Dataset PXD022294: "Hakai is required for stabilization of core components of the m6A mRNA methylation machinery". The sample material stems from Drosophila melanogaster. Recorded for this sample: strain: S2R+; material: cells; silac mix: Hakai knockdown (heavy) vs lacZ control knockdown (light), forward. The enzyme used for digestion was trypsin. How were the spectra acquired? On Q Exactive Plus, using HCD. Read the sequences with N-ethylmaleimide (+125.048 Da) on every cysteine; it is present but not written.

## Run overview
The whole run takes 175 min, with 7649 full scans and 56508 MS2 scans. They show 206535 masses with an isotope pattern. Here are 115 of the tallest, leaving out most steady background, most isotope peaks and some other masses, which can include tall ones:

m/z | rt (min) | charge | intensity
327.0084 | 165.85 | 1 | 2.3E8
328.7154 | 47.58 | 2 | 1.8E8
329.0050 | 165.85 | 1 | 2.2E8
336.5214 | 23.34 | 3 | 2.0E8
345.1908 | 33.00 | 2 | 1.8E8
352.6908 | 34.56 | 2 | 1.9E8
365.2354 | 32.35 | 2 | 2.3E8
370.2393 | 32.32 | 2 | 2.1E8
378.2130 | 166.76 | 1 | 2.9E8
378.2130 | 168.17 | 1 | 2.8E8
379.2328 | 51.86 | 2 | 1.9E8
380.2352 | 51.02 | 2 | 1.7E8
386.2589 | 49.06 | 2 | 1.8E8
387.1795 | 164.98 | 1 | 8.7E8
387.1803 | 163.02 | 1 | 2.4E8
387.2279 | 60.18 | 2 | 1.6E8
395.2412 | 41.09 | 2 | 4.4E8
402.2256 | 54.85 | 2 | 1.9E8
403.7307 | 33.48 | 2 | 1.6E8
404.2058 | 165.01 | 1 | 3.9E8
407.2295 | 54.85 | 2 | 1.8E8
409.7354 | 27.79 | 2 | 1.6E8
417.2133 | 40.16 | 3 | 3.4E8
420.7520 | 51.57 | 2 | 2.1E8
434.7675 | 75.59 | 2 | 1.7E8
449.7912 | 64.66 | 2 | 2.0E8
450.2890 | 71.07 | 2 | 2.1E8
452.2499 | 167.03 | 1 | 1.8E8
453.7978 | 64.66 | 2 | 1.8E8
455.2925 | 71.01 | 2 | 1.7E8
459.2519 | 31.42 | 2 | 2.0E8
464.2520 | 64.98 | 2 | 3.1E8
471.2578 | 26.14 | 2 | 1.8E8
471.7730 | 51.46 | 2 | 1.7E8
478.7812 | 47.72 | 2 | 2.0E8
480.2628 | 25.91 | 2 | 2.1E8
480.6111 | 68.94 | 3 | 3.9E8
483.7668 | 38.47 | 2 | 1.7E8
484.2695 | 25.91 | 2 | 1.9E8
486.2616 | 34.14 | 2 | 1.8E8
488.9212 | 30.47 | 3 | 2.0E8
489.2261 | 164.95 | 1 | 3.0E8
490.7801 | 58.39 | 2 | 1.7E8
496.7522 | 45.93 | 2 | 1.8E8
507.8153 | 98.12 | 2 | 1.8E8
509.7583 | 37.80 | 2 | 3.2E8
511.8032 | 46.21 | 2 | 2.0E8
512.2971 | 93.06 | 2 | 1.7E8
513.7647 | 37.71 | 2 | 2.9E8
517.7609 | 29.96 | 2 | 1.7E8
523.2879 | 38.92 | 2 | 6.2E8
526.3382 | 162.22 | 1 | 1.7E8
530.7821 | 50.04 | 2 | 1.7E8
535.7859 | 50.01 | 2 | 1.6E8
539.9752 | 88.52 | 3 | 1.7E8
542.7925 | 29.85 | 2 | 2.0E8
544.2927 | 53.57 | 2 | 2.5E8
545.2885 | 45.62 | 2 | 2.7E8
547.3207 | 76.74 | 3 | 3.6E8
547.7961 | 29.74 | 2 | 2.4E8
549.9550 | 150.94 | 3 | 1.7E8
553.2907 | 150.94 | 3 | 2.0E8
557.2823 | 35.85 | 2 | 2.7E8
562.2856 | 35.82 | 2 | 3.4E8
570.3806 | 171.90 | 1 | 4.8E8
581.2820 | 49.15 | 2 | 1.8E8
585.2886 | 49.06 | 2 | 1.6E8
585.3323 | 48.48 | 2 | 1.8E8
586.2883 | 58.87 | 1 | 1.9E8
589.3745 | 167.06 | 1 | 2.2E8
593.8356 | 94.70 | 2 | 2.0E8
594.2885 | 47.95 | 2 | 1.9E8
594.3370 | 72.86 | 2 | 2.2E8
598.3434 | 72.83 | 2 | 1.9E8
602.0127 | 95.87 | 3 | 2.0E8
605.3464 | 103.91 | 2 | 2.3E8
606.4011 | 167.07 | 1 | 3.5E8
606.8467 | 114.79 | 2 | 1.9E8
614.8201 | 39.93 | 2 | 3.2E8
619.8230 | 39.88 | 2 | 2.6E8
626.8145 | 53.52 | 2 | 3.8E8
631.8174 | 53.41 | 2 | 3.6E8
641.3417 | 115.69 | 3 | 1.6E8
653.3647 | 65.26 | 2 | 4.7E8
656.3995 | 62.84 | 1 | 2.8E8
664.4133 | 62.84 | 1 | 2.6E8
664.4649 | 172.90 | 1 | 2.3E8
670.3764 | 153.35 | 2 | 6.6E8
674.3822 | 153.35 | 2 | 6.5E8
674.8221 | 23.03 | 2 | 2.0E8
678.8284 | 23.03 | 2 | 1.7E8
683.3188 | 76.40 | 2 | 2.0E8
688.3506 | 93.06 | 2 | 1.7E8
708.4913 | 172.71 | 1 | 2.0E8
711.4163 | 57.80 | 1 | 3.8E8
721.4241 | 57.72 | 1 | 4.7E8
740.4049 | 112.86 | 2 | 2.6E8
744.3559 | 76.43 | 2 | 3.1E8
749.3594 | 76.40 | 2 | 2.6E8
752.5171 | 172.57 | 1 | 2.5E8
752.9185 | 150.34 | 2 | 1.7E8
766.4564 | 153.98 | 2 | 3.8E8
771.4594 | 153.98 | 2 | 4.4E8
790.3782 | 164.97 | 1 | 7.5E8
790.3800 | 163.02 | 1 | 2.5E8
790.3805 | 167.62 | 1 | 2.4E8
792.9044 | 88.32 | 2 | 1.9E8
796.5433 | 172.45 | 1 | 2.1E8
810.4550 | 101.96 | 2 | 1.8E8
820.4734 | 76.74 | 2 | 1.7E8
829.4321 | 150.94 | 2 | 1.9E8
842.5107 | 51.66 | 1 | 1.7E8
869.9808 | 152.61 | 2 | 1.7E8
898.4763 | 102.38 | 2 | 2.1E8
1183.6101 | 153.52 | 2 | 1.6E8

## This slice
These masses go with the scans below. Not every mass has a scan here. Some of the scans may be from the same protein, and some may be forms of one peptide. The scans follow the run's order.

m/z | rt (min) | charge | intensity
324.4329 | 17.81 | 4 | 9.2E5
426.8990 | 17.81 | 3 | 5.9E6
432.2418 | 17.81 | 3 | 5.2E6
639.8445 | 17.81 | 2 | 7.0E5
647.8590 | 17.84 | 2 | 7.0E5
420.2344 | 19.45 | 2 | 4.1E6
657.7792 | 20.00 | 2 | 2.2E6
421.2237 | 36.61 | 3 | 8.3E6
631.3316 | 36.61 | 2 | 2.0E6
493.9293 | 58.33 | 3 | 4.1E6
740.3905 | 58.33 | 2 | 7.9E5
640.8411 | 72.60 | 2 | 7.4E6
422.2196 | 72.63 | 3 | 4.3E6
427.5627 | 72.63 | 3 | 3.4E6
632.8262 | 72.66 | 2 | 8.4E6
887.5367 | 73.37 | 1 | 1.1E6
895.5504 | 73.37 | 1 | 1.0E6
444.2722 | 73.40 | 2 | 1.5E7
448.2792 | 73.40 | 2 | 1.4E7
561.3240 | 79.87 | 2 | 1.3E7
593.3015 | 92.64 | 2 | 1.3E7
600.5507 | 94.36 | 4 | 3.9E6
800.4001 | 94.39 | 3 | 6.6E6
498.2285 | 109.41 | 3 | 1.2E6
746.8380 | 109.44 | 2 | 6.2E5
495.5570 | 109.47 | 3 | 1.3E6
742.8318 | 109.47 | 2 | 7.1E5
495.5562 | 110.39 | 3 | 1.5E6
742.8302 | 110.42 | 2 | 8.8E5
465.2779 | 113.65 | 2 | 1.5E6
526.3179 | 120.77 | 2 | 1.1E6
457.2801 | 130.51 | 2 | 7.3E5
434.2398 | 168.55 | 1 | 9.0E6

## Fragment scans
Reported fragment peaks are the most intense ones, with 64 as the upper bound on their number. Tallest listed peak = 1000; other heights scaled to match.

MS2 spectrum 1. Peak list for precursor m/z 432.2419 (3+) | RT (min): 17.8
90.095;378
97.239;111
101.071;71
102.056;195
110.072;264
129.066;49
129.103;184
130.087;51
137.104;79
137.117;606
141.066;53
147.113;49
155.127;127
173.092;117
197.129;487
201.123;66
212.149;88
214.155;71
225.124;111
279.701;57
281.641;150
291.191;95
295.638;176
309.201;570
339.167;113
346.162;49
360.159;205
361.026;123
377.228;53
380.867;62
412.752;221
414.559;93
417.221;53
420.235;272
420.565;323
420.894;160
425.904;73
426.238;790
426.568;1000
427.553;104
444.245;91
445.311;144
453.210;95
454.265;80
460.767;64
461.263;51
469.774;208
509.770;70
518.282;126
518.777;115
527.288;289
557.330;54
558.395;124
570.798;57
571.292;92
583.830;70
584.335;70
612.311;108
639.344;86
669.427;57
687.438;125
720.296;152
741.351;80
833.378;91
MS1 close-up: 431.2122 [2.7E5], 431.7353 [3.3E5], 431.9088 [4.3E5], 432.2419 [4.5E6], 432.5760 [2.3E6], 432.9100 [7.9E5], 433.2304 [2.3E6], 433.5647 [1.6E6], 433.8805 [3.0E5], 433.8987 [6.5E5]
Candidates, best first:
- QLDNHEIK[+8.0142]PGK[+8.0142] (confident)
Protein: Syncrip, isoform K (Syp, A0A0B4KHH8)
Peak identities:
- a1, 101.071
- Imm-E, 102.056
- Imm-H, 110.072
- y1-H2O, 137.117
- y1, 155.127
- y2, 212.149
- a2, 214.155
- b2-NH3, 225.124
- y5 2+, 279.701
- y3-H2O, 291.191
- b5-H2O 2+, 295.638
- y3, 309.201
- b3-H2O, 339.167
- b6-H2O 2+, 360.159
- y7 2+, 412.752
- prec-H2O 3+, 426.238
- prec-NH3 3+, 426.568
- y4, 445.311
- b4-H2O, 453.210
- y8-H2O 2+, 460.767
- y8-NH3 2+, 461.263
- y8 2+, 469.774
- y9-H2O 2+, 518.282
- y9-NH3 2+, 518.777
- y9 2+, 527.288
- y5, 558.395
- b10 2+, 570.798
- y10 2+, 583.830
- y10 2+ isotope, 584.335
- y6-H2O, 669.427
- y6, 687.438
- b6-NH3, 720.296
- b7-NH3, 833.378

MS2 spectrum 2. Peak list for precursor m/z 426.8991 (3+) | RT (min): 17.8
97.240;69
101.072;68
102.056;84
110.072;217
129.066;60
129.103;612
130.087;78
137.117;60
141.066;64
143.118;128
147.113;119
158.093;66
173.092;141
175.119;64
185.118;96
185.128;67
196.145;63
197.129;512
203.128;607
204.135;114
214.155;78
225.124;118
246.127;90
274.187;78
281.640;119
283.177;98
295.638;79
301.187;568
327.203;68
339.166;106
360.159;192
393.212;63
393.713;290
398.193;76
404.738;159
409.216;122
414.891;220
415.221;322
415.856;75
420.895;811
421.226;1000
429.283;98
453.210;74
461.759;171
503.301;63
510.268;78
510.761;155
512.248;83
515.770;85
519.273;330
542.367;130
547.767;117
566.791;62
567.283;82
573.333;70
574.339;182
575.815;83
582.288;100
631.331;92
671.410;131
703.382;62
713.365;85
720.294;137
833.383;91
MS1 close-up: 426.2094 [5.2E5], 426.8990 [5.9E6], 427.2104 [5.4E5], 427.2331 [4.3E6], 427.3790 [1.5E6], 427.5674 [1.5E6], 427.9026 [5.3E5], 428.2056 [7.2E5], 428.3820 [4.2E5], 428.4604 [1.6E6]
Against scan 1, this peptide measures about 16.03 Da lighter. Shifted by that mass, divided by the ion's charge: scan 1's y4 to 429.283, y5 to 542.367, y6 to 671.410, y7 2+ to 404.738, y8 2+ to 461.759.
Candidates, best first:
- QLDNHEIKPGK (confident)
Protein: Syncrip, isoform K (Syp, A0A0B4KHH8)
Peak identities:
- a1, 101.072
- Imm-E, 102.056
- Imm-H, 110.072
- y1-H2O, 129.103
- y1-NH3, 130.087
- y1, 147.113
- y2, 204.135
- a2, 214.155
- b2-NH3, 225.124
- y3-H2O, 283.177
- b5-H2O 2+, 295.638
- y3, 301.187
- y6-H2O 2+, 327.203
- b3-H2O, 339.166
- b6-H2O 2+, 360.159
- y7 2+, 404.738
- prec-H2O 3+, 420.895
- prec-NH3 3+, 421.226
- y4, 429.283
- b4-H2O, 453.210
- y8 2+, 461.759
- y9-H2O 2+, 510.268
- y9-NH3 2+, 510.761
- y9 2+, 519.273
- y5, 542.367
- b10 2+, 566.791
- y10 2+, 575.815
- y6, 671.410
- b6-NH3, 720.294
- b7-NH3, 833.383

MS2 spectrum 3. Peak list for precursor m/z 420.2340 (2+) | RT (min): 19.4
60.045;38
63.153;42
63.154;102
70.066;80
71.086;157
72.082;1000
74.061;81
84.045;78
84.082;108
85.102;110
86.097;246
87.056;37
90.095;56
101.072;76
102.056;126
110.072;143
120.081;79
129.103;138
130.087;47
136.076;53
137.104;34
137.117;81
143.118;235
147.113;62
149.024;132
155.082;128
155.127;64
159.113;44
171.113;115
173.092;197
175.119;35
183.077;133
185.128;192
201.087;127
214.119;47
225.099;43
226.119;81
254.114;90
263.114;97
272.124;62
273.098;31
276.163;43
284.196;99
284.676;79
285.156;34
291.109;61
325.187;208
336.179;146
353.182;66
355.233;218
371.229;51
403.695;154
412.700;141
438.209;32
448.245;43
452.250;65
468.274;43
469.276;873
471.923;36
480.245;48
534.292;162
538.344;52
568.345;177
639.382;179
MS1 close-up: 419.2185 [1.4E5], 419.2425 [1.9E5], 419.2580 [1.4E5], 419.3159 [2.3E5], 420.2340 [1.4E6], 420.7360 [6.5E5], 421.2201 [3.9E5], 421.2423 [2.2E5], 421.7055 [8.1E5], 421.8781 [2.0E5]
Candidates, best first:
- EAAVNAVR[+10.0083] (confident)
Protein: Syncrip, isoform K (Syp, A0A0B4KHH8)
Peak identities:
- Imm-V, 72.082
- Imm-E-H2O, 84.045
- Imm-N, 87.056
- a1, 102.056
- internal-AV-CO, 143.118
- internal-AV, 171.113
- a2, 173.092
- b2-H2O, 183.077
- y1, 185.128
- b2, 201.087
- internal-VN, 214.119
- b3-H2O, 254.114
- b3, 272.124
- y5-NH3 2+, 276.163
- y2, 284.196
- y5 2+, 284.676
- internal-AVN, 285.156
- b4-H2O, 353.182
- y3, 355.233
- y4-NH3, 452.250
- y4, 469.276
- y5, 568.345
- y6, 639.382

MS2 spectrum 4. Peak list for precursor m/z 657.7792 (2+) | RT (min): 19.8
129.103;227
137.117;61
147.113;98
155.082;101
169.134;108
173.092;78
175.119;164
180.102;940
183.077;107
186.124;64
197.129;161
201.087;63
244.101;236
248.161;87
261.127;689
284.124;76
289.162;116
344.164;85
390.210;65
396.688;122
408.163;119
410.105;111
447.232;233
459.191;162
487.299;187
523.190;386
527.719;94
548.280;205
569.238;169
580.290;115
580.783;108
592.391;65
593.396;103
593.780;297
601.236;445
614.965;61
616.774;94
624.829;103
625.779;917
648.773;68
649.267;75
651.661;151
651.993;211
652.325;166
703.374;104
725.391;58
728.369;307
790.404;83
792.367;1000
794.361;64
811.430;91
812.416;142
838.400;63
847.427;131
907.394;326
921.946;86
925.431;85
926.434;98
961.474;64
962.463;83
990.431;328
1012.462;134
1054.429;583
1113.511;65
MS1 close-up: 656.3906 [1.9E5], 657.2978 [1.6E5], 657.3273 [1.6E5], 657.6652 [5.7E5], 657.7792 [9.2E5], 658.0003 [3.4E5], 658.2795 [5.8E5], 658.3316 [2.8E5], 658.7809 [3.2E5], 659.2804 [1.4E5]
Candidates, best first:
- LMM[+31.9898]DPM[+15.9949]TGTNR (fairly confident)
Protein: Syncrip, isoform K (Syp, A0A0B4KHH8)
Peak identities:
- y1, 175.119
- y2, 289.162
- y3, 390.210
- y7 2+, 396.688
- b3, 408.163
- internal-MM[+31.9898]D, 410.105
- y4, 447.232
- b4, 523.190
- y5, 548.280
- y10-CH4SO 2+, 569.238
- y10 2+, 601.236
- prec-CH4SO 2+, 625.779
- prec-H2O 2+, 648.773
- prec-NH3 2+, 649.267
- y7-CH4SO, 728.369
- y7, 792.367
- y8, 907.394

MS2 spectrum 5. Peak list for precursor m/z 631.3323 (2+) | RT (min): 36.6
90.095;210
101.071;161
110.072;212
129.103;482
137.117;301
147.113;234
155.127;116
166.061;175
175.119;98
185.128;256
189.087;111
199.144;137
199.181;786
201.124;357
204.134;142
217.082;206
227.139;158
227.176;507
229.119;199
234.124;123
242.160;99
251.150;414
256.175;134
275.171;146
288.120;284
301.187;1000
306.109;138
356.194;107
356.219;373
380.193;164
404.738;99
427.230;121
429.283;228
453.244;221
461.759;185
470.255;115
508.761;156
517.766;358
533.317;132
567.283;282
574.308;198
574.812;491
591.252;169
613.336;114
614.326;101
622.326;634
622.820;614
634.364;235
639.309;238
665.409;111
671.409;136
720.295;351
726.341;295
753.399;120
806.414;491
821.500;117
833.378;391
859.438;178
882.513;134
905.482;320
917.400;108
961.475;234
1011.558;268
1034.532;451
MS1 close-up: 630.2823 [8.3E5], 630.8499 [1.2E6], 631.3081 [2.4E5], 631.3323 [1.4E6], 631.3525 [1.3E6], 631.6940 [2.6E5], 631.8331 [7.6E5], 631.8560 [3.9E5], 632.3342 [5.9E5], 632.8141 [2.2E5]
Against scan 2, this peptide measures about 17.03 Da lighter. Recurring here: that scan's y1, y2, y3, y4, y6, y7 2+ and y8 2+.
Candidates, best first:
- [-17.0265]-QLDNHEIKPGK (confident)
Protein: Syncrip, isoform K (Syp, A0A0B4KHH8)
Peak identities:
- Imm-Q, 101.071
- Imm-H, 110.072
- y1-H2O, 129.103
- y1, 147.113
- y2, 204.134
- y3, 301.187
- internal-HEI, 380.193
- y7 2+, 404.738
- y4, 429.283
- y8-NH3 2+, 453.244
- y8 2+, 461.759
- b5, 591.252
- prec-H2O 2+, 622.326
- prec-NH3 2+, 622.820
- y6, 671.409
- b6, 720.295
- b7, 833.378
- y8-NH3, 905.482
- b8, 961.475

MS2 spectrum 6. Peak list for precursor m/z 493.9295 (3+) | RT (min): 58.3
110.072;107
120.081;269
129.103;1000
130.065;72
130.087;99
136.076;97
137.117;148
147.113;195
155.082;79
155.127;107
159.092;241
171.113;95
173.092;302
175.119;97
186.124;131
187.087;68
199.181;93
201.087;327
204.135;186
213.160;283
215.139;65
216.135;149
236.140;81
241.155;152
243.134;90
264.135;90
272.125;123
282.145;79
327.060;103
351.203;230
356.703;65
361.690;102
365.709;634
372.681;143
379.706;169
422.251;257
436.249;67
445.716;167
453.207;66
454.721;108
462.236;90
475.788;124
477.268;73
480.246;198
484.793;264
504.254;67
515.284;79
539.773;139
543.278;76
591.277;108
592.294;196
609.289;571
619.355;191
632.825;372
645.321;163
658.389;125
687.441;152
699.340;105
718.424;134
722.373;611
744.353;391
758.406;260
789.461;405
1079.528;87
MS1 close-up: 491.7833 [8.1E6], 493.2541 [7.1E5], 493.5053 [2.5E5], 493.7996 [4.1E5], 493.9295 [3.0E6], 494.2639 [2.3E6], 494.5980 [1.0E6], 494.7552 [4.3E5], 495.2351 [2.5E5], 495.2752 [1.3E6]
Candidates, best first:
- SKGKDEILEEFGK (confident)
Protein: Syncrip, isoform K (Syp, A0A0B4KHH8)
Peak identities:
- Imm-F, 120.081
- y1-H2O, 129.103
- y1-NH3, 130.087
- y1, 147.113
- y2-H2O, 186.124
- y2, 204.135
- b2, 216.135
- y3, 351.203
- y6 2+, 361.690
- b7 2+, 379.706
- b8 2+, 436.249
- y4-H2O, 462.236
- y4, 480.246
- y5-H2O, 591.277
- y5, 609.289
- y11 2+, 632.825
- b6, 645.321
- y6, 722.373
- b7, 758.406
- y9, 1079.528

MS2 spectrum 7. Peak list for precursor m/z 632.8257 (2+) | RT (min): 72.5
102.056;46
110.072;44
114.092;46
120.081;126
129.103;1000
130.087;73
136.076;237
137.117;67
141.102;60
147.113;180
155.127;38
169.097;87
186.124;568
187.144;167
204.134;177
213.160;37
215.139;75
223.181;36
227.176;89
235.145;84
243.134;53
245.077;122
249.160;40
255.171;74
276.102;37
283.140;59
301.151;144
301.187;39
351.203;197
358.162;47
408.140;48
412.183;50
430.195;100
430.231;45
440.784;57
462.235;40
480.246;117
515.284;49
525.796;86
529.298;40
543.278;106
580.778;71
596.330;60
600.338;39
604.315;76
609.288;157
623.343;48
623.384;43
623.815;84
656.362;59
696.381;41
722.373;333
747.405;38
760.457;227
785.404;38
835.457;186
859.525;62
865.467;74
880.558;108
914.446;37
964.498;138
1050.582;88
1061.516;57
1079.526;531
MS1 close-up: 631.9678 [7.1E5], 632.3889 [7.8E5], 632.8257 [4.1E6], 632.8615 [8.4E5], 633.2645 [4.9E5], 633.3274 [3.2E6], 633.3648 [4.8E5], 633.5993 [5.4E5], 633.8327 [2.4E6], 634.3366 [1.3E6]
Compared with scan 6, the neutral mass is about 215.13 Da lighter. The peaks in common include scan 6's y1, y2, y3, y4, y5, y6 and y9. Moved by the same mass: scan 6's b6 to 430.195 (b4 here), b7 to 543.278 (b5 here).
Candidates, best first:
- GKDEILEEFGK (confident)
Protein: Syncrip, isoform K (Syp, A0A0B4KHH8)
Peak identities:
- Imm-E, 102.056
- Imm-F, 120.081
- y1-H2O, 129.103
- y1-NH3, 130.087
- y1, 147.113
- b2-NH3, 169.097
- b2, 186.124
- y2, 204.134
- internal-EI-CO, 215.139
- internal-IL, 227.176
- internal-EI, 243.134
- internal-DE, 245.077
- b3-H2O, 283.140
- b3, 301.151
- y3, 351.203
- internal-DEI, 358.162
- b4-H2O, 412.183
- b4, 430.195
- y4-H2O, 462.235
- y4, 480.246
- a5, 515.284
- b5, 543.278
- y10 2+, 604.315
- y5, 609.288
- prec-H2O 2+, 623.815
- b6, 656.362
- y6, 722.373
- b7, 785.404
- y7, 835.457
- b8, 914.446
- y8, 964.498
- b9, 1061.516
- y9, 1079.526

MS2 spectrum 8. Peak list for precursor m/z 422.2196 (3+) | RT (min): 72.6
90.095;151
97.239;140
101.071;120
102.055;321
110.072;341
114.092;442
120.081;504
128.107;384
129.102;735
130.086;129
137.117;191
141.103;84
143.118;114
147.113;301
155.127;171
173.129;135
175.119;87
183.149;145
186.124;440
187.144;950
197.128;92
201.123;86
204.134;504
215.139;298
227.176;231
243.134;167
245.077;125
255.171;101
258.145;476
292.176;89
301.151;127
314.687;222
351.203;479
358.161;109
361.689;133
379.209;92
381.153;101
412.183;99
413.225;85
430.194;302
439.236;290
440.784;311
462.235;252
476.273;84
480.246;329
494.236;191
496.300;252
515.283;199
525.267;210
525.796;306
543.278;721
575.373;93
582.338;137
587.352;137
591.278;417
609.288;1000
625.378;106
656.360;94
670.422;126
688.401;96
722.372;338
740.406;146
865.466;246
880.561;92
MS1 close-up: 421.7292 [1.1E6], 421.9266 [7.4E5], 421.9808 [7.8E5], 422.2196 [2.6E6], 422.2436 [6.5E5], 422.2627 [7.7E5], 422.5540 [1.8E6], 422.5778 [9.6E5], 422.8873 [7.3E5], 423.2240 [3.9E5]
The same neutral mass as scan 7, in a different charge state and at about the same time. Shared peaks include scan 7's b5, b6, y1, y2, y3, y4, y5 and y6.
Candidates, best first:
- GKDEILEEFGK (confident)
Protein: Syncrip, isoform K (Syp, A0A0B4KHH8)
Peak identities:
- Imm-E, 102.055
- Imm-F, 120.081
- y1-H2O, 129.102
- y1-NH3, 130.086
- y1, 147.113
- b2, 186.124
- y2, 204.134
- b3, 301.151
- y3, 351.203
- internal-DEI, 358.161
- y6 2+, 361.689
- b4-H2O, 412.183
- b4, 430.194
- y4-H2O, 462.235
- y4, 480.246
- a5, 515.283
- b5-H2O, 525.267
- b5, 543.278
- y5-H2O, 591.278
- y5, 609.288
- b6, 656.360
- y6, 722.372

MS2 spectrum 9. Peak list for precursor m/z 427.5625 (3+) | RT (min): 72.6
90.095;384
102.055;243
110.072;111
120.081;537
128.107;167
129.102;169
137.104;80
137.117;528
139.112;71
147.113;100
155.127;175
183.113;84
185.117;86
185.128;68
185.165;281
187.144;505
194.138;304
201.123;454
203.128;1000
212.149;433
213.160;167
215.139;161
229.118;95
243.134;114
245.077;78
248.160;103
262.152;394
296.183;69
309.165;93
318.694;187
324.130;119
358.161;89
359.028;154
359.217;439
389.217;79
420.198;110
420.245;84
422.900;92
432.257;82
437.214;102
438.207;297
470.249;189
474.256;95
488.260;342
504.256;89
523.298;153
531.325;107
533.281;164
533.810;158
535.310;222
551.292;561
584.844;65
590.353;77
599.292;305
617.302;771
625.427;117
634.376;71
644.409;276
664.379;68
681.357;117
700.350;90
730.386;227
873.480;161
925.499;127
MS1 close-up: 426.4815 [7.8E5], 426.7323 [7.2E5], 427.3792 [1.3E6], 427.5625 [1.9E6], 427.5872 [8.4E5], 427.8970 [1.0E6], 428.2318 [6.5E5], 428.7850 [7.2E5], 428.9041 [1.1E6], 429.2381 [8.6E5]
Candidates, best first:
- GK[+8.0142]DEILEEFGK[+8.0142] (confident)
Protein: Syncrip, isoform K (Syp, A0A0B4KHH8)
Peak identities:
- Imm-E, 102.055
- Imm-F, 120.081
- y1-H2O, 137.117
- y1, 155.127
- b2, 194.138
- y2, 212.149
- b3, 309.165
- internal-DEI, 358.161
- y3, 359.217
- b4-H2O, 420.198
- b4, 438.207
- y4-H2O, 470.249
- y4, 488.260
- a5, 523.298
- b5-H2O, 533.281
- b5, 551.292
- y5-H2O, 599.292
- y5, 617.302
- b6, 664.379
- y6, 730.386

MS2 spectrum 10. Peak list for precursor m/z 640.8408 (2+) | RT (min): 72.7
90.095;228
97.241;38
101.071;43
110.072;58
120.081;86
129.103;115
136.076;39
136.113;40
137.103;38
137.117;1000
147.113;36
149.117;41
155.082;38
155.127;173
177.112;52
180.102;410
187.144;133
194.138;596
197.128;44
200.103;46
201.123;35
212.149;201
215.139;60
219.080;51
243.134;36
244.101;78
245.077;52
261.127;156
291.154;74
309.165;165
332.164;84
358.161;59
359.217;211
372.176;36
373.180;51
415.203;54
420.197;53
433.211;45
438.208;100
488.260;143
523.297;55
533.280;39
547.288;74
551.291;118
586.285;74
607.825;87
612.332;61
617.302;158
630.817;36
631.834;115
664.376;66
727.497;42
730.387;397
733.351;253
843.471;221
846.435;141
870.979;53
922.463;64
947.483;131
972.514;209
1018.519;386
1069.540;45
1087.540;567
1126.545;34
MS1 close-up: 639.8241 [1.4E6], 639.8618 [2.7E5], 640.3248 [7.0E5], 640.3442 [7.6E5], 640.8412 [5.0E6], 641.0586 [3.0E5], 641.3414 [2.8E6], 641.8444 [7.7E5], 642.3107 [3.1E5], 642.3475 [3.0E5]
The same neutral mass as scan 9, at another charge and at about the same time. Shared peaks include scan 9's b5, b6, y1, y2, y3, y4, y5 and y6.
Candidates, best first:
- GK[+8.0142]DEILEEFGK[+8.0142] (confident)
Protein: Syncrip, isoform K (Syp, A0A0B4KHH8)
Peak identities:
- Imm-F, 120.081
- y1-H2O, 137.117
- y1, 155.127
- b2-NH3, 177.112
- b2, 194.138
- y2, 212.149
- internal-EI-CO, 215.139
- internal-EI, 243.134
- internal-DE, 245.077
- b3-H2O, 291.154
- b3, 309.165
- internal-DEI, 358.161
- y3, 359.217
- internal-LEE, 372.176
- b4-H2O, 420.197
- b4, 438.208
- y4, 488.260
- a5, 523.297
- b5-H2O, 533.280
- b5, 551.291
- y10 2+, 612.332
- y5, 617.302
- prec-H2O 2+, 631.834
- b6, 664.376
- y6, 730.387
- y7, 843.471
- b8, 922.463
- y8, 972.514
- b9, 1069.540
- y9, 1087.540
- b10, 1126.545

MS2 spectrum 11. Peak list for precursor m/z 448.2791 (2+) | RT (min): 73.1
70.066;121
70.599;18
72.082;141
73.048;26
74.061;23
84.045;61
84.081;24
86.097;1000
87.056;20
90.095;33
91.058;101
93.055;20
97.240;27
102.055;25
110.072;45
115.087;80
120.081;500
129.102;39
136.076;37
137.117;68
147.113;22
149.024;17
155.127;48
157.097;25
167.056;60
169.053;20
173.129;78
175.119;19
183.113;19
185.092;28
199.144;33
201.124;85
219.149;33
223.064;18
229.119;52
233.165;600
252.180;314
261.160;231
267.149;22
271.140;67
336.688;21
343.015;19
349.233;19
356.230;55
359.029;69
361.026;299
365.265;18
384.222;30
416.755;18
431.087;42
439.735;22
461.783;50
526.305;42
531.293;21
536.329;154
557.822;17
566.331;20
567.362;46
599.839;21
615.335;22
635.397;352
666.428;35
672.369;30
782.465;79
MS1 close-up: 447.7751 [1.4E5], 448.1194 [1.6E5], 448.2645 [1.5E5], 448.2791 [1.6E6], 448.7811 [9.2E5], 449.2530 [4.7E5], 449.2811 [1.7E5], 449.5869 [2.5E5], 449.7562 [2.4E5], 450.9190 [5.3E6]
Candidates, best first:
- LFVGNIPK[+8.0142] (confident)
Protein: Syncrip, isoform K (Syp, A0A0B4KHH8)
Peak identities:
- Imm-P, 70.066
- Imm-V, 72.082
- Imm-L/I, 86.097
- Imm-N, 87.056
- Imm-F, 120.081
- internal-VG-CO, 129.102
- y1-H2O, 137.117
- y1, 155.127
- internal-VG, 157.097
- a2, 233.165
- y2, 252.180
- b2, 261.160
- internal-VGN, 271.140
- y3, 365.265
- internal-VGNI, 384.222
- b5, 531.293
- y5, 536.329
- y6, 635.397
- y7, 782.465

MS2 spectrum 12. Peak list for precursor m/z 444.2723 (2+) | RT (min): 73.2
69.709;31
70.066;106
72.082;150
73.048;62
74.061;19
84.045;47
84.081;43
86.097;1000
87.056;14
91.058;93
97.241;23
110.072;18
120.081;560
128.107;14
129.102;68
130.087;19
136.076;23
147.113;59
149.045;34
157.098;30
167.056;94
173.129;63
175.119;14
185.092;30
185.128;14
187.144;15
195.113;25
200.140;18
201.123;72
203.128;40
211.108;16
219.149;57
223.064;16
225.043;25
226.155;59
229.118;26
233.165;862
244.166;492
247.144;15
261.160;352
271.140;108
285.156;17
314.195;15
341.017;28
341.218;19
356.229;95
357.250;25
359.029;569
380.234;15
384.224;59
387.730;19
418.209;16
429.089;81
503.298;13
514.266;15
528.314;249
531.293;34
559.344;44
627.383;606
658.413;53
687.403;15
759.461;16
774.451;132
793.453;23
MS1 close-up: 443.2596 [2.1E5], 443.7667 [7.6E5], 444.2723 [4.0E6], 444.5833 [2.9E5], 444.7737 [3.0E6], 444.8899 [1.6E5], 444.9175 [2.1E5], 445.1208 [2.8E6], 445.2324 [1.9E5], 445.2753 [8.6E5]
Against scan 11, this peptide measures about 8.01 Da lighter. Recurring here: scan 11's b2 and b5. Moved by the same mass: that scan's y1 to 147.113, y2 to 244.166, y3 to 357.250, y5 to 528.314, y6 to 627.383.
Candidates, best first:
- LFVGNIPK (confident)
Protein: Syncrip, isoform K (Syp, A0A0B4KHH8)
Peak identities:
- Imm-P, 70.066
- Imm-V, 72.082
- Imm-K-NH3, 84.081
- Imm-L/I, 86.097
- Imm-N, 87.056
- Imm-F, 120.081
- y1-H2O, 129.102
- y1-NH3, 130.087
- y1, 147.113
- internal-VG, 157.098
- internal-FV-CO, 219.149
- y2-H2O, 226.155
- a2, 233.165
- y2, 244.166
- internal-FV, 247.144
- b2, 261.160
- internal-VGN, 271.140
- internal-GNI, 285.156
- y6 2+, 314.195
- y3, 357.250
- internal-VGNI, 384.224
- y7 2+, 387.730
- internal-FVGN, 418.209
- a5, 503.298
- b5-NH3, 514.266
- y5, 528.314
- b5, 531.293
- y6, 627.383
- y7, 774.451

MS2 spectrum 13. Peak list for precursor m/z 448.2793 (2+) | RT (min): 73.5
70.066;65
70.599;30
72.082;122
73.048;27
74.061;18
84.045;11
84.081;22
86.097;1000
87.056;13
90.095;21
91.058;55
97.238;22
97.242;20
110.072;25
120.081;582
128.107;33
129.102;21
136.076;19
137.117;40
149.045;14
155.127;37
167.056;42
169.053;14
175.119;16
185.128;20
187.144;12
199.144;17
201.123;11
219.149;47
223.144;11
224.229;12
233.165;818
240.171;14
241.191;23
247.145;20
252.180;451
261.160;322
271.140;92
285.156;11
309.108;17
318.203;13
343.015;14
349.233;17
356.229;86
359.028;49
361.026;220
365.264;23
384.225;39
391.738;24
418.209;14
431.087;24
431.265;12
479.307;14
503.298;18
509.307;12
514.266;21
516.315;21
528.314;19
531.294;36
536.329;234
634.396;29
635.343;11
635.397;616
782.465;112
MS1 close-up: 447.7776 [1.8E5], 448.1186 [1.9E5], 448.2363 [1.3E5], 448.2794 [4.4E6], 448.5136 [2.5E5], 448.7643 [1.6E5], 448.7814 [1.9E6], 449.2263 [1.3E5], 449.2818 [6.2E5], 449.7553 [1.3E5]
Same precursor as scan 11 and at about the same time. The peaks in common include that scan's b2, b5, y1, y2, y3, y5, y6 and y7.
Candidates, best first:
- LFVGNIPK[+8.0142] (confident)
Protein: Syncrip, isoform K (Syp, A0A0B4KHH8)
Peak identities:
- Imm-P, 70.066
- Imm-V, 72.082
- Imm-L/I, 86.097
- Imm-N, 87.056
- Imm-F, 120.081
- y1-H2O, 137.117
- y1, 155.127
- internal-FV-CO, 219.149
- a2, 233.165
- internal-FV, 247.145
- y2, 252.180
- b2, 261.160
- internal-VGN, 271.140
- internal-GNI, 285.156
- y6 2+, 318.203
- y3, 365.264
- internal-VGNI, 384.225
- y7 2+, 391.738
- internal-FVGN, 418.209
- y4, 479.307
- a5, 503.298
- b5-NH3, 514.266
- b5, 531.294
- y5, 536.329
- y6, 635.397
- y7, 782.465

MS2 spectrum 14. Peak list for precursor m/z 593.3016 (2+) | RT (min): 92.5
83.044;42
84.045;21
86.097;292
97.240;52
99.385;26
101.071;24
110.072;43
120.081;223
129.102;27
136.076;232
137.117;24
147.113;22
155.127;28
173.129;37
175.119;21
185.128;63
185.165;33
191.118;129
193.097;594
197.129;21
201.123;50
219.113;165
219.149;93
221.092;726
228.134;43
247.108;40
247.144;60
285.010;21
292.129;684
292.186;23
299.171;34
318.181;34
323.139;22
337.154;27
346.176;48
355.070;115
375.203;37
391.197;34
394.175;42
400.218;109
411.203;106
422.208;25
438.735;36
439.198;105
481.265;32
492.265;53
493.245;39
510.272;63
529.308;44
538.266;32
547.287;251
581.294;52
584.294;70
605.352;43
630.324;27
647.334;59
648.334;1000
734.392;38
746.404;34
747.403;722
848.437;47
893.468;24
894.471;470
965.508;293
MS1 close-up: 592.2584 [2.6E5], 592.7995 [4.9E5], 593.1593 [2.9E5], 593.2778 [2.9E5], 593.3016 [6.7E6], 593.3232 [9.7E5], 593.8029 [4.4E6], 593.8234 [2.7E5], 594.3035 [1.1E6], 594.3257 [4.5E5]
Candidates, best first:
- GYAFVTFTNR[+10.0083] (confident)
Protein: Syncrip, isoform K (Syp, A0A0B4KHH8)
Peak identities:
- Imm-F, 120.081
- Imm-Y, 136.076
- internal-VT-CO, 173.129
- y1, 185.128
- internal-AF-CO, 191.118
- a2, 193.097
- internal-VT, 201.123
- internal-AF, 219.113
- internal-FV-CO, 219.149
- b2, 221.092
- internal-FV, 247.144
- b3, 292.129
- y2, 299.171
- internal-AFV, 318.181
- y3, 400.218
- a4, 411.203
- y7-H2O 2+, 438.735
- b4, 439.198
- a5, 510.272
- b5, 538.266
- y4, 547.287
- prec-H2O 2+, 584.294
- y5-H2O, 630.324
- y5, 648.334
- y6, 747.403
- y7, 894.471
- y8, 965.508

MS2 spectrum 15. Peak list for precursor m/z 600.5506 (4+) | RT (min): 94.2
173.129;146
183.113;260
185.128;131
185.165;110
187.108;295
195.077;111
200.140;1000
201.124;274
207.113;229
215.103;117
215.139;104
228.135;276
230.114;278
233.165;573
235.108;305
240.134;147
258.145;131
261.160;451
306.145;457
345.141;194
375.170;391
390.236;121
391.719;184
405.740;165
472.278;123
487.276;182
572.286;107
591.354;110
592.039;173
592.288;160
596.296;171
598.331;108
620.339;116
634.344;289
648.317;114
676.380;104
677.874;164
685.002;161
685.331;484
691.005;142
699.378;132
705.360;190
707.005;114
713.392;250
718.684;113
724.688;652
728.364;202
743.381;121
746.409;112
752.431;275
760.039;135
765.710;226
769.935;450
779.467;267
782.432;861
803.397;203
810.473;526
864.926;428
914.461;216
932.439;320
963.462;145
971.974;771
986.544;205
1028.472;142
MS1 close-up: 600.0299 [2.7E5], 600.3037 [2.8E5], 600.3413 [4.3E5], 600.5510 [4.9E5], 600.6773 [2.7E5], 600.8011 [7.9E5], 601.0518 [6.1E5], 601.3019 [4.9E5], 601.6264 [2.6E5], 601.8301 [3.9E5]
Candidates, best first:
- NLTQDVSEDKLKEQFEQYGK (fairly confident)
Protein: Syncrip, isoform K (Syp, A0A0B4KHH8)
Peak identities:
- y2-NH3, 187.108
- a2, 200.140
- b2, 228.135
- internal-TQD, 345.141
- prec-NH3 4+, 596.296
- y16 3+, 648.317
- y17 3+, 691.005
- y11 2+, 699.378
- y18 3+, 724.688
- y14 2+, 864.926
- y15 2+, 914.461
- y16-NH3 2+, 963.462
- y16 2+, 971.974
- y8, 1028.472

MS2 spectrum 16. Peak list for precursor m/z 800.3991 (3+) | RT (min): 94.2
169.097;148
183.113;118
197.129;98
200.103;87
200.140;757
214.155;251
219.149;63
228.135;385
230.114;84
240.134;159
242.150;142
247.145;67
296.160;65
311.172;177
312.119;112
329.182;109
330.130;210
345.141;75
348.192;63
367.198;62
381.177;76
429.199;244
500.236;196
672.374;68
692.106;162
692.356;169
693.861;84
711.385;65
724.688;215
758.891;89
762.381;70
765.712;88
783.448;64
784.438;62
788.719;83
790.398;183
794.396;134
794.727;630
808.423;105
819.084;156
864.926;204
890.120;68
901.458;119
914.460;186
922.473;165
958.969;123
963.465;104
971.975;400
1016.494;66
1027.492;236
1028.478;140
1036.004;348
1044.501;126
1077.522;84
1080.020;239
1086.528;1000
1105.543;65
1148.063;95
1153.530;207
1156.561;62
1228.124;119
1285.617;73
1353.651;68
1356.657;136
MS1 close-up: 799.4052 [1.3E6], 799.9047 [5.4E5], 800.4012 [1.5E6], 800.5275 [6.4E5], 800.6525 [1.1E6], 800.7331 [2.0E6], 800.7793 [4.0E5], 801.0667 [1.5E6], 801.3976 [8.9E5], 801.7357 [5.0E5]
The same neutral mass as scan 15, at another charge and at about the same time. Shared peaks include that scan's b2, y8, y14 2+, y15 2+, y16 2+ and y18 3+.
Candidates, best first:
- NLTQDVSEDKLKEQFEQYGK (fairly confident)
Protein: Syncrip, isoform K (Syp, A0A0B4KHH8)
Peak identities:
- a2, 200.140
- b2, 228.135
- internal-TQ, 230.114
- b3-H2O, 311.172
- b3, 329.182
- internal-TQD, 345.141
- y3, 367.198
- y18 3+, 724.688
- y19 3+, 762.381
- prec-H2O 3+, 794.396
- prec-NH3 3+, 794.727
- y14 2+, 864.926
- y15 2+, 914.460
- y16-NH3 2+, 963.465
- y16 2+, 971.975
- y17-NH3 2+, 1027.492
- y8, 1028.478
- y17 2+, 1036.004
- y18-H2O 2+, 1077.522
- y18 2+, 1086.528
- y9, 1156.561

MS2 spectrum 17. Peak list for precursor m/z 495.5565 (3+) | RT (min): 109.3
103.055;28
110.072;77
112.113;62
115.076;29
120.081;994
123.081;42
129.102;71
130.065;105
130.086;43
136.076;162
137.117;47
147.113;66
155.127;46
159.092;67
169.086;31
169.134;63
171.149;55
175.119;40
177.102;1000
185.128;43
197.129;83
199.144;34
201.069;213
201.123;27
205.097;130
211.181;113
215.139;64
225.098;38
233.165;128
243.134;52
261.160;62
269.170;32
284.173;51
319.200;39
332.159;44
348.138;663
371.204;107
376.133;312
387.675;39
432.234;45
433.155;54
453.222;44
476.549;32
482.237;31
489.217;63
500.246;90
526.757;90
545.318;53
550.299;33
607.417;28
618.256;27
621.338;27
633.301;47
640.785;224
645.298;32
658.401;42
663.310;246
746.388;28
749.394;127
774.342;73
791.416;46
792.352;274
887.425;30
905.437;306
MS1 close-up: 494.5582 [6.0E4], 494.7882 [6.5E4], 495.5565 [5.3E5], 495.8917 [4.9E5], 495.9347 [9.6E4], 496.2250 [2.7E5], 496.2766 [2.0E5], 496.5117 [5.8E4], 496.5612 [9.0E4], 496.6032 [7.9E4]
Candidates, best first:
- GFCFLEYESHK (confident)
Protein: Syncrip, isoform K (Syp, A0A0B4KHH8)
Peak identities:
- Imm-H, 110.072
- Imm-F, 120.081
- y1-H2O, 129.102
- y1-NH3, 130.086
- Imm-Y, 136.076
- y1, 147.113
- a2, 177.102
- b2, 205.097
- internal-LE-CO, 215.139
- internal-SH, 225.098
- internal-FL-CO, 233.165
- internal-LE, 243.134
- internal-FL, 261.160
- y2, 284.173
- y5 2+, 332.159
- internal-FC-CO, 348.138
- y3, 371.204
- internal-FC, 376.133
- y6-H2O 2+, 387.675
- b3, 433.155
- y7 2+, 453.222
- y10 3+, 476.549
- y4-H2O, 482.237
- internal-CFL, 489.217
- y4, 500.246
- y8 2+, 526.757
- internal-CFLE, 618.256
- y9 2+, 640.785
- y5-H2O, 645.298
- y5, 663.310
- y6-H2O, 774.342
- y6, 792.352
- y7-H2O, 887.425
- y7, 905.437

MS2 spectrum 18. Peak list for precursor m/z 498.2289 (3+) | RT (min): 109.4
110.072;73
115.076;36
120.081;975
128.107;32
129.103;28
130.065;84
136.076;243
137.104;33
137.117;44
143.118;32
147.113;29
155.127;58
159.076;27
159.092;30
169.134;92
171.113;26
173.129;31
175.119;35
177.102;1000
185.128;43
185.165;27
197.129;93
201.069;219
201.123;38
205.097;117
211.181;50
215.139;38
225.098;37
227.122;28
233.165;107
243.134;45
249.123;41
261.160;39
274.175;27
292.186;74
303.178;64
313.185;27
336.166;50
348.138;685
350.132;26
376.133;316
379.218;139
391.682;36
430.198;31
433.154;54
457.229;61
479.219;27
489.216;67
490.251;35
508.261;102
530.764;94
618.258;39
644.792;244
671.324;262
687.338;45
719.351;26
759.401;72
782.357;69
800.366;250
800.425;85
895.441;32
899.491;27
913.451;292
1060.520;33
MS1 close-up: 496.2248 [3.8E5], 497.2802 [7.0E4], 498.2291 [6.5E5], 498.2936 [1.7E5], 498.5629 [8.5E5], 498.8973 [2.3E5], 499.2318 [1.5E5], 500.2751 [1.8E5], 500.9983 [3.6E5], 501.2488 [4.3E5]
Relative to scan 17, the neutral mass is about 8.02 Da heavier. Shared peaks include that scan's b2 and b3. Shifted by that mass: that scan's y1 to 155.127, y2 to 292.186, y3 to 379.218, y4 to 508.261, y5 to 671.324.
Candidates, best first:
- GFCFLEYESHK[+8.0142] (confident)
Protein: Syncrip, isoform K (Syp, A0A0B4KHH8)
Peak identities:
- Imm-H, 110.072
- Imm-F, 120.081
- Imm-Y, 136.076
- y1-H2O, 137.117
- y1, 155.127
- a2, 177.102
- b2, 205.097
- internal-LE-CO, 215.139
- internal-SH, 225.098
- internal-FL-CO, 233.165
- internal-LE, 243.134
- internal-FL, 261.160
- y2-H2O, 274.175
- y2, 292.186
- y5 2+, 336.166
- internal-FC-CO, 348.138
- internal-FC, 376.133
- y3, 379.218
- y6-H2O 2+, 391.682
- y9 3+, 430.198
- b3, 433.154
- y7 2+, 457.229
- y10 3+, 479.219
- internal-CFL, 489.216
- y4-H2O, 490.251
- y4, 508.261
- y8 2+, 530.764
- internal-CFLE, 618.258
- y9 2+, 644.792
- y5, 671.324
- y6-H2O, 782.357
- y6, 800.366
- y7-H2O, 895.441
- y7, 913.451
- y8, 1060.520

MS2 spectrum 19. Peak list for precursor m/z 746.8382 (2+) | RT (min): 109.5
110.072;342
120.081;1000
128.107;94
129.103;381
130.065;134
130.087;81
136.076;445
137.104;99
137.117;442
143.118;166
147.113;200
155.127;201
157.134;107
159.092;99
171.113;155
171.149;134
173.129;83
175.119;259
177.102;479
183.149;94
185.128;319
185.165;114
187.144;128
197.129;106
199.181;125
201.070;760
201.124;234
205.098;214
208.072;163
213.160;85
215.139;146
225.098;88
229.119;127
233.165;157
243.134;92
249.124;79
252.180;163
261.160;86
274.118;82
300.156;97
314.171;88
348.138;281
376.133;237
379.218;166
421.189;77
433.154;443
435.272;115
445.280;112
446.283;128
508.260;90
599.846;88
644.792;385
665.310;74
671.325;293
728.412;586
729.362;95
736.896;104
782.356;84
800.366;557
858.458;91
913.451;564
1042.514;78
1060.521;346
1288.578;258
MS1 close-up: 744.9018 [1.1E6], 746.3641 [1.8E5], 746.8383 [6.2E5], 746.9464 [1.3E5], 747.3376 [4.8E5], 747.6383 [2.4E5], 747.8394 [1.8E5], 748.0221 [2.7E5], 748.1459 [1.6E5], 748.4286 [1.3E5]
The same neutral mass as scan 18, at another charge and at about the same time. Shared peaks include that scan's y1, y3, y4, y5, y6, y7, y8 and y9 2+.
Candidates, best first:
- GFCFLEYESHK[+8.0142] (confident)
Protein: Syncrip, isoform K (Syp, A0A0B4KHH8)
Peak identities:
- Imm-H, 110.072
- Imm-F, 120.081
- Imm-Y, 136.076
- y1-H2O, 137.117
- y1, 155.127
- a2, 177.102
- b2, 205.098
- internal-LE-CO, 215.139
- internal-SH, 225.098
- internal-FL-CO, 233.165
- internal-LE, 243.134
- internal-FL, 261.160
- internal-FC-CO, 348.138
- internal-FC, 376.133
- y3, 379.218
- b3, 433.154
- y4, 508.260
- y9 2+, 644.792
- y5, 671.325
- y6-H2O, 782.356
- y6, 800.366
- y7, 913.451
- y8-H2O, 1042.514
- y8, 1060.521
- y9, 1288.578

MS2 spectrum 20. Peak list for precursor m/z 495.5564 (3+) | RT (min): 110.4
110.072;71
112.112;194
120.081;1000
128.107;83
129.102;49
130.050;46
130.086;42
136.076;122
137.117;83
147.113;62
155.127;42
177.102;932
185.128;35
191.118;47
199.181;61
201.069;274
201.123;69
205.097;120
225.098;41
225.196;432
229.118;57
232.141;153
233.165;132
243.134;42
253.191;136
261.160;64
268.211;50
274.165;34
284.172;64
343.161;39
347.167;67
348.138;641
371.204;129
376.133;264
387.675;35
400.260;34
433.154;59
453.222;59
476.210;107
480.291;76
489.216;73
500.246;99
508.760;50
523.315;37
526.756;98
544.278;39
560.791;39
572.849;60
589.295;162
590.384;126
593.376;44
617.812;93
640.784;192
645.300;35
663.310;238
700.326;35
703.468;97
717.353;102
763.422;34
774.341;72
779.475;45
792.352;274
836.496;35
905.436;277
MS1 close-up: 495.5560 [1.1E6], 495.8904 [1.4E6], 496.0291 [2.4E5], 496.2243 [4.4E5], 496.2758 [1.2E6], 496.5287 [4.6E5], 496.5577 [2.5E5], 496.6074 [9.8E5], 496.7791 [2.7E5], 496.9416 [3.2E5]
Same precursor as scan 17. Recurring here: scan 17's y3, y4, y5, y6, y7, y7 2+, y8 2+ and y9 2+.
Candidates, best first:
- GFCFLEYESHK (confident)
Protein: Syncrip, isoform K (Syp, A0A0B4KHH8)
Peak identities:
- Imm-H, 110.072
- Imm-F, 120.081
- y1-H2O, 129.102
- y1-NH3, 130.086
- Imm-Y, 136.076
- y1, 147.113
- a2, 177.102
- b2, 205.097
- internal-SH, 225.098
- internal-FL-CO, 233.165
- internal-LE, 243.134
- internal-FL, 261.160
- y2, 284.172
- internal-FC-CO, 348.138
- y3, 371.204
- internal-FC, 376.133
- y6-H2O 2+, 387.675
- b3, 433.154
- y7 2+, 453.222
- internal-CFL, 489.216
- y4, 500.246
- y8 2+, 526.756
- y9 2+, 640.784
- y5-H2O, 645.300
- y5, 663.310
- y6-H2O, 774.341
- y6, 792.352
- y7, 905.436

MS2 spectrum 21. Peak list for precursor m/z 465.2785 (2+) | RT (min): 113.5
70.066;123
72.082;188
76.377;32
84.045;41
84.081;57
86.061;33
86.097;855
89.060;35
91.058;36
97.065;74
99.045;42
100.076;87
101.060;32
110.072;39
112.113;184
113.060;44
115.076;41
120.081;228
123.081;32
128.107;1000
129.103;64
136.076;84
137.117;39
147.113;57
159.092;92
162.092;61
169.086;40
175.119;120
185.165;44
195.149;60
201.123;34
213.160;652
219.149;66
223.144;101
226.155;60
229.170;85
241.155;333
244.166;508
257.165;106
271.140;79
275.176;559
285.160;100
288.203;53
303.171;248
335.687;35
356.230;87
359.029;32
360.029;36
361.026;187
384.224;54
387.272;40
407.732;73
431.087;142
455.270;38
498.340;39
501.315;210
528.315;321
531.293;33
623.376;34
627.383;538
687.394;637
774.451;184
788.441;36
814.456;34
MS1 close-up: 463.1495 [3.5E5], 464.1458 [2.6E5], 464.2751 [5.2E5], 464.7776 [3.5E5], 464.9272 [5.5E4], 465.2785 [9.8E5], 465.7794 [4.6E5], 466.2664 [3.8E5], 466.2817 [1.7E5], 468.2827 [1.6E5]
Against scan 12, the neutral mass is about 42.01 Da heavier. Shared peaks include scan 12's y1, y2, y5, y6 and y7. Moved by the same mass: scan 12's b2 to 303.171.
Candidates, best first:
- [+42.0106]-LFVGNIPK (leaning)
Protein: Syncrip, isoform K (Syp, A0A0B4KHH8), if the peptide is right
Peak identities:
- Imm-P, 70.066
- Imm-V, 72.082
- Imm-K-NH3, 84.081
- Imm-L/I, 86.097
- Imm-F, 120.081
- a1, 128.107
- y1-H2O, 129.103
- y1, 147.113
- y2-H2O, 226.155
- y2, 244.166
- internal-VGN, 271.140
- a2, 275.176
- b2-H2O, 285.160
- b2, 303.171
- b3-H2O, 384.224
- y5, 528.315
- y6, 627.383
- y7, 774.451

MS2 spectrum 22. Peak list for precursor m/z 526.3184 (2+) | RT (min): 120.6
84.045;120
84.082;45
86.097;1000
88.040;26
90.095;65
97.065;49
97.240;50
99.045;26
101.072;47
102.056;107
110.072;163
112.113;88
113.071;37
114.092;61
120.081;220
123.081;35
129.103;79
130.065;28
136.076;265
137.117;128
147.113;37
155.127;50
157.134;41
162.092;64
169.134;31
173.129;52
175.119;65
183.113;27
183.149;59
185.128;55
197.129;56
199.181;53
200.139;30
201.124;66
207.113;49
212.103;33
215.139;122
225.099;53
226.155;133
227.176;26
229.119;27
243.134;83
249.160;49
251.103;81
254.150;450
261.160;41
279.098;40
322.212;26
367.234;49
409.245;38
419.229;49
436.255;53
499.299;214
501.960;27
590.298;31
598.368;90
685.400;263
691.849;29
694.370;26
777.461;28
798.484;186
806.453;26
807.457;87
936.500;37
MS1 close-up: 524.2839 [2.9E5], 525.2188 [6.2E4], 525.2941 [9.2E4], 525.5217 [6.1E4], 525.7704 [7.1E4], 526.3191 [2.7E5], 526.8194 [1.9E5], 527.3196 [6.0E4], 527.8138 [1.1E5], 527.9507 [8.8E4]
Candidates, best first:
- [+26.0157]-INISVPNLR (leaning)
Protein: Syncrip, isoform K (Syp, A0A0B4KHH8), if the peptide is right
Peak identities:
- Imm-L/I, 86.097
- a1, 112.113
- internal-VP-CO, 169.134
- internal-IS-CO, 173.129
- y1, 175.119
- internal-IS-H2O, 183.113
- internal-VP, 197.129
- internal-IS, 201.124
- internal-PN, 212.103
- a2, 226.155
- b2, 254.150
- b3, 367.234
- b4-H2O, 436.255
- y4, 499.299
- y5, 598.368
- y6, 685.400
- y7, 798.484

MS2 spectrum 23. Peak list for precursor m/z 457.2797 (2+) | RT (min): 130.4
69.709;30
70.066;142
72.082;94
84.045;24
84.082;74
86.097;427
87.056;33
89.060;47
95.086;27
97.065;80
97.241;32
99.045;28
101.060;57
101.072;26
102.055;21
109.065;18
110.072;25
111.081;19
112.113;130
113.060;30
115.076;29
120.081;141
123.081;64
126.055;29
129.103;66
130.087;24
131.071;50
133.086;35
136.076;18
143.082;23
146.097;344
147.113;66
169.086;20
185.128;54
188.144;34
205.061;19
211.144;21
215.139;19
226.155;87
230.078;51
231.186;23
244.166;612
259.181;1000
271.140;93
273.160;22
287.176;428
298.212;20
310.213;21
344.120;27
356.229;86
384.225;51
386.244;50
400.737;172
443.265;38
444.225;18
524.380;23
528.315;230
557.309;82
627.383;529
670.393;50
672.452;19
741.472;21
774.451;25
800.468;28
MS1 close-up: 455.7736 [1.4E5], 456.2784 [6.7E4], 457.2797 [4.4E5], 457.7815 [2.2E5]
Compared with scan 12, the neutral mass is about 26.01 Da heavier. Recurring here: that scan's y1, y2, y5, y6 and y7. Moved by the same mass: that scan's b2 to 287.176, b5 to 557.309.
Candidates, best first:
- [+26.0157]-LFVGNIPK (leaning)
Protein: Syncrip, isoform K (Syp, A0A0B4KHH8), if the peptide is right
Peak identities:
- Imm-P, 70.066
- Imm-V, 72.082
- Imm-K-NH3, 84.082
- Imm-L/I, 86.097
- Imm-N, 87.056
- a1, 112.113
- Imm-F, 120.081
- y1-H2O, 129.103
- y1-NH3, 130.087
- y1, 147.113
- internal-IP, 211.144
- y2-H2O, 226.155
- y2, 244.166
- a2, 259.181
- internal-VGN, 271.140
- b2, 287.176
- internal-VGNI, 384.225
- b3, 386.244
- b4, 443.265
- y5, 528.315
- b5, 557.309
- y6, 627.383
- b6, 670.393
- y7, 774.451

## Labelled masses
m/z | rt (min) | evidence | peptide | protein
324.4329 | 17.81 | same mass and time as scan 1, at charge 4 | QLDNHEIK[+8.0142]PGK[+8.0142] | Syp
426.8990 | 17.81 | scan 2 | QLDNHEIKPGK | Syp
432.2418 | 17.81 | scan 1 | QLDNHEIK[+8.0142]PGK[+8.0142] | Syp
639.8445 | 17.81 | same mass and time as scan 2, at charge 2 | QLDNHEIKPGK | Syp
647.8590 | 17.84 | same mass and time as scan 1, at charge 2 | QLDNHEIK[+8.0142]PGK[+8.0142] | Syp
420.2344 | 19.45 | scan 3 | EAAVNAVR[+10.0083] | Syp
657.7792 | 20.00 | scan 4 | LMM[+31.9898]DPM[+15.9949]TGTNR | Syp
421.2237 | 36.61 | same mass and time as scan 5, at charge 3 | [-17.0265]-QLDNHEIKPGK | Syp
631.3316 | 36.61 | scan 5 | [-17.0265]-QLDNHEIKPGK | Syp
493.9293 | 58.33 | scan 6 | SKGKDEILEEFGK | Syp
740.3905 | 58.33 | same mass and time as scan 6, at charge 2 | SKGKDEILEEFGK | Syp
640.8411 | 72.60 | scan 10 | GK[+8.0142]DEILEEFGK[+8.0142] | Syp
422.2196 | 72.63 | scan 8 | GKDEILEEFGK | Syp
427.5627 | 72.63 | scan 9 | GK[+8.0142]DEILEEFGK[+8.0142] | Syp
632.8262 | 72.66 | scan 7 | GKDEILEEFGK | Syp
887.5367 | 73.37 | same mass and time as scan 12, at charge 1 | LFVGNIPK | Syp
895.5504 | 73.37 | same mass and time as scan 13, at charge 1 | LFVGNIPK[+8.0142] | Syp
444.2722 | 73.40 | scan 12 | LFVGNIPK | Syp
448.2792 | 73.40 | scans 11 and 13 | LFVGNIPK[+8.0142] | Syp
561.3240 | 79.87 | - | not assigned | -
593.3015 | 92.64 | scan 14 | GYAFVTFTNR[+10.0083] | Syp
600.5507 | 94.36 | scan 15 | NLTQDVSEDKLKEQFEQYGK | Syp
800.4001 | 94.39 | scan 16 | NLTQDVSEDKLKEQFEQYGK | Syp
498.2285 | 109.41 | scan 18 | GFCFLEYESHK[+8.0142] | Syp
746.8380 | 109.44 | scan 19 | GFCFLEYESHK[+8.0142] | Syp
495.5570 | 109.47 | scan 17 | GFCFLEYESHK | Syp
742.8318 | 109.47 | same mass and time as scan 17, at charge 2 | GFCFLEYESHK | Syp
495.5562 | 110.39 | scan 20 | GFCFLEYESHK | Syp
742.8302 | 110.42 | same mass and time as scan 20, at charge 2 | GFCFLEYESHK | Syp
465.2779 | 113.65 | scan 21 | [+42.0106]-LFVGNIPK (uncertain) | Syp, if the peptide is right
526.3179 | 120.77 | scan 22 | [+26.0157]-INISVPNLR (uncertain) | Syp, if the peptide is right
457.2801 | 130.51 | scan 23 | [+26.0157]-LFVGNIPK (uncertain) | Syp, if the peptide is right
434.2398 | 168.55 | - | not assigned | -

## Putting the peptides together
- Scans 1, 2, 3, 4, 5, 6, 7, 8, 9, 10, 11, 12, 13, 14, 15, 16, 17, 18, 19 and 20: 9 peptides of Syncrip, isoform K (Syp, A0A0B4KHH8). These scans cover residues 229-268, 281-301, 323-333 and 380-399 of its 753 residues. Scans 21, 22 and 23 may belong here too.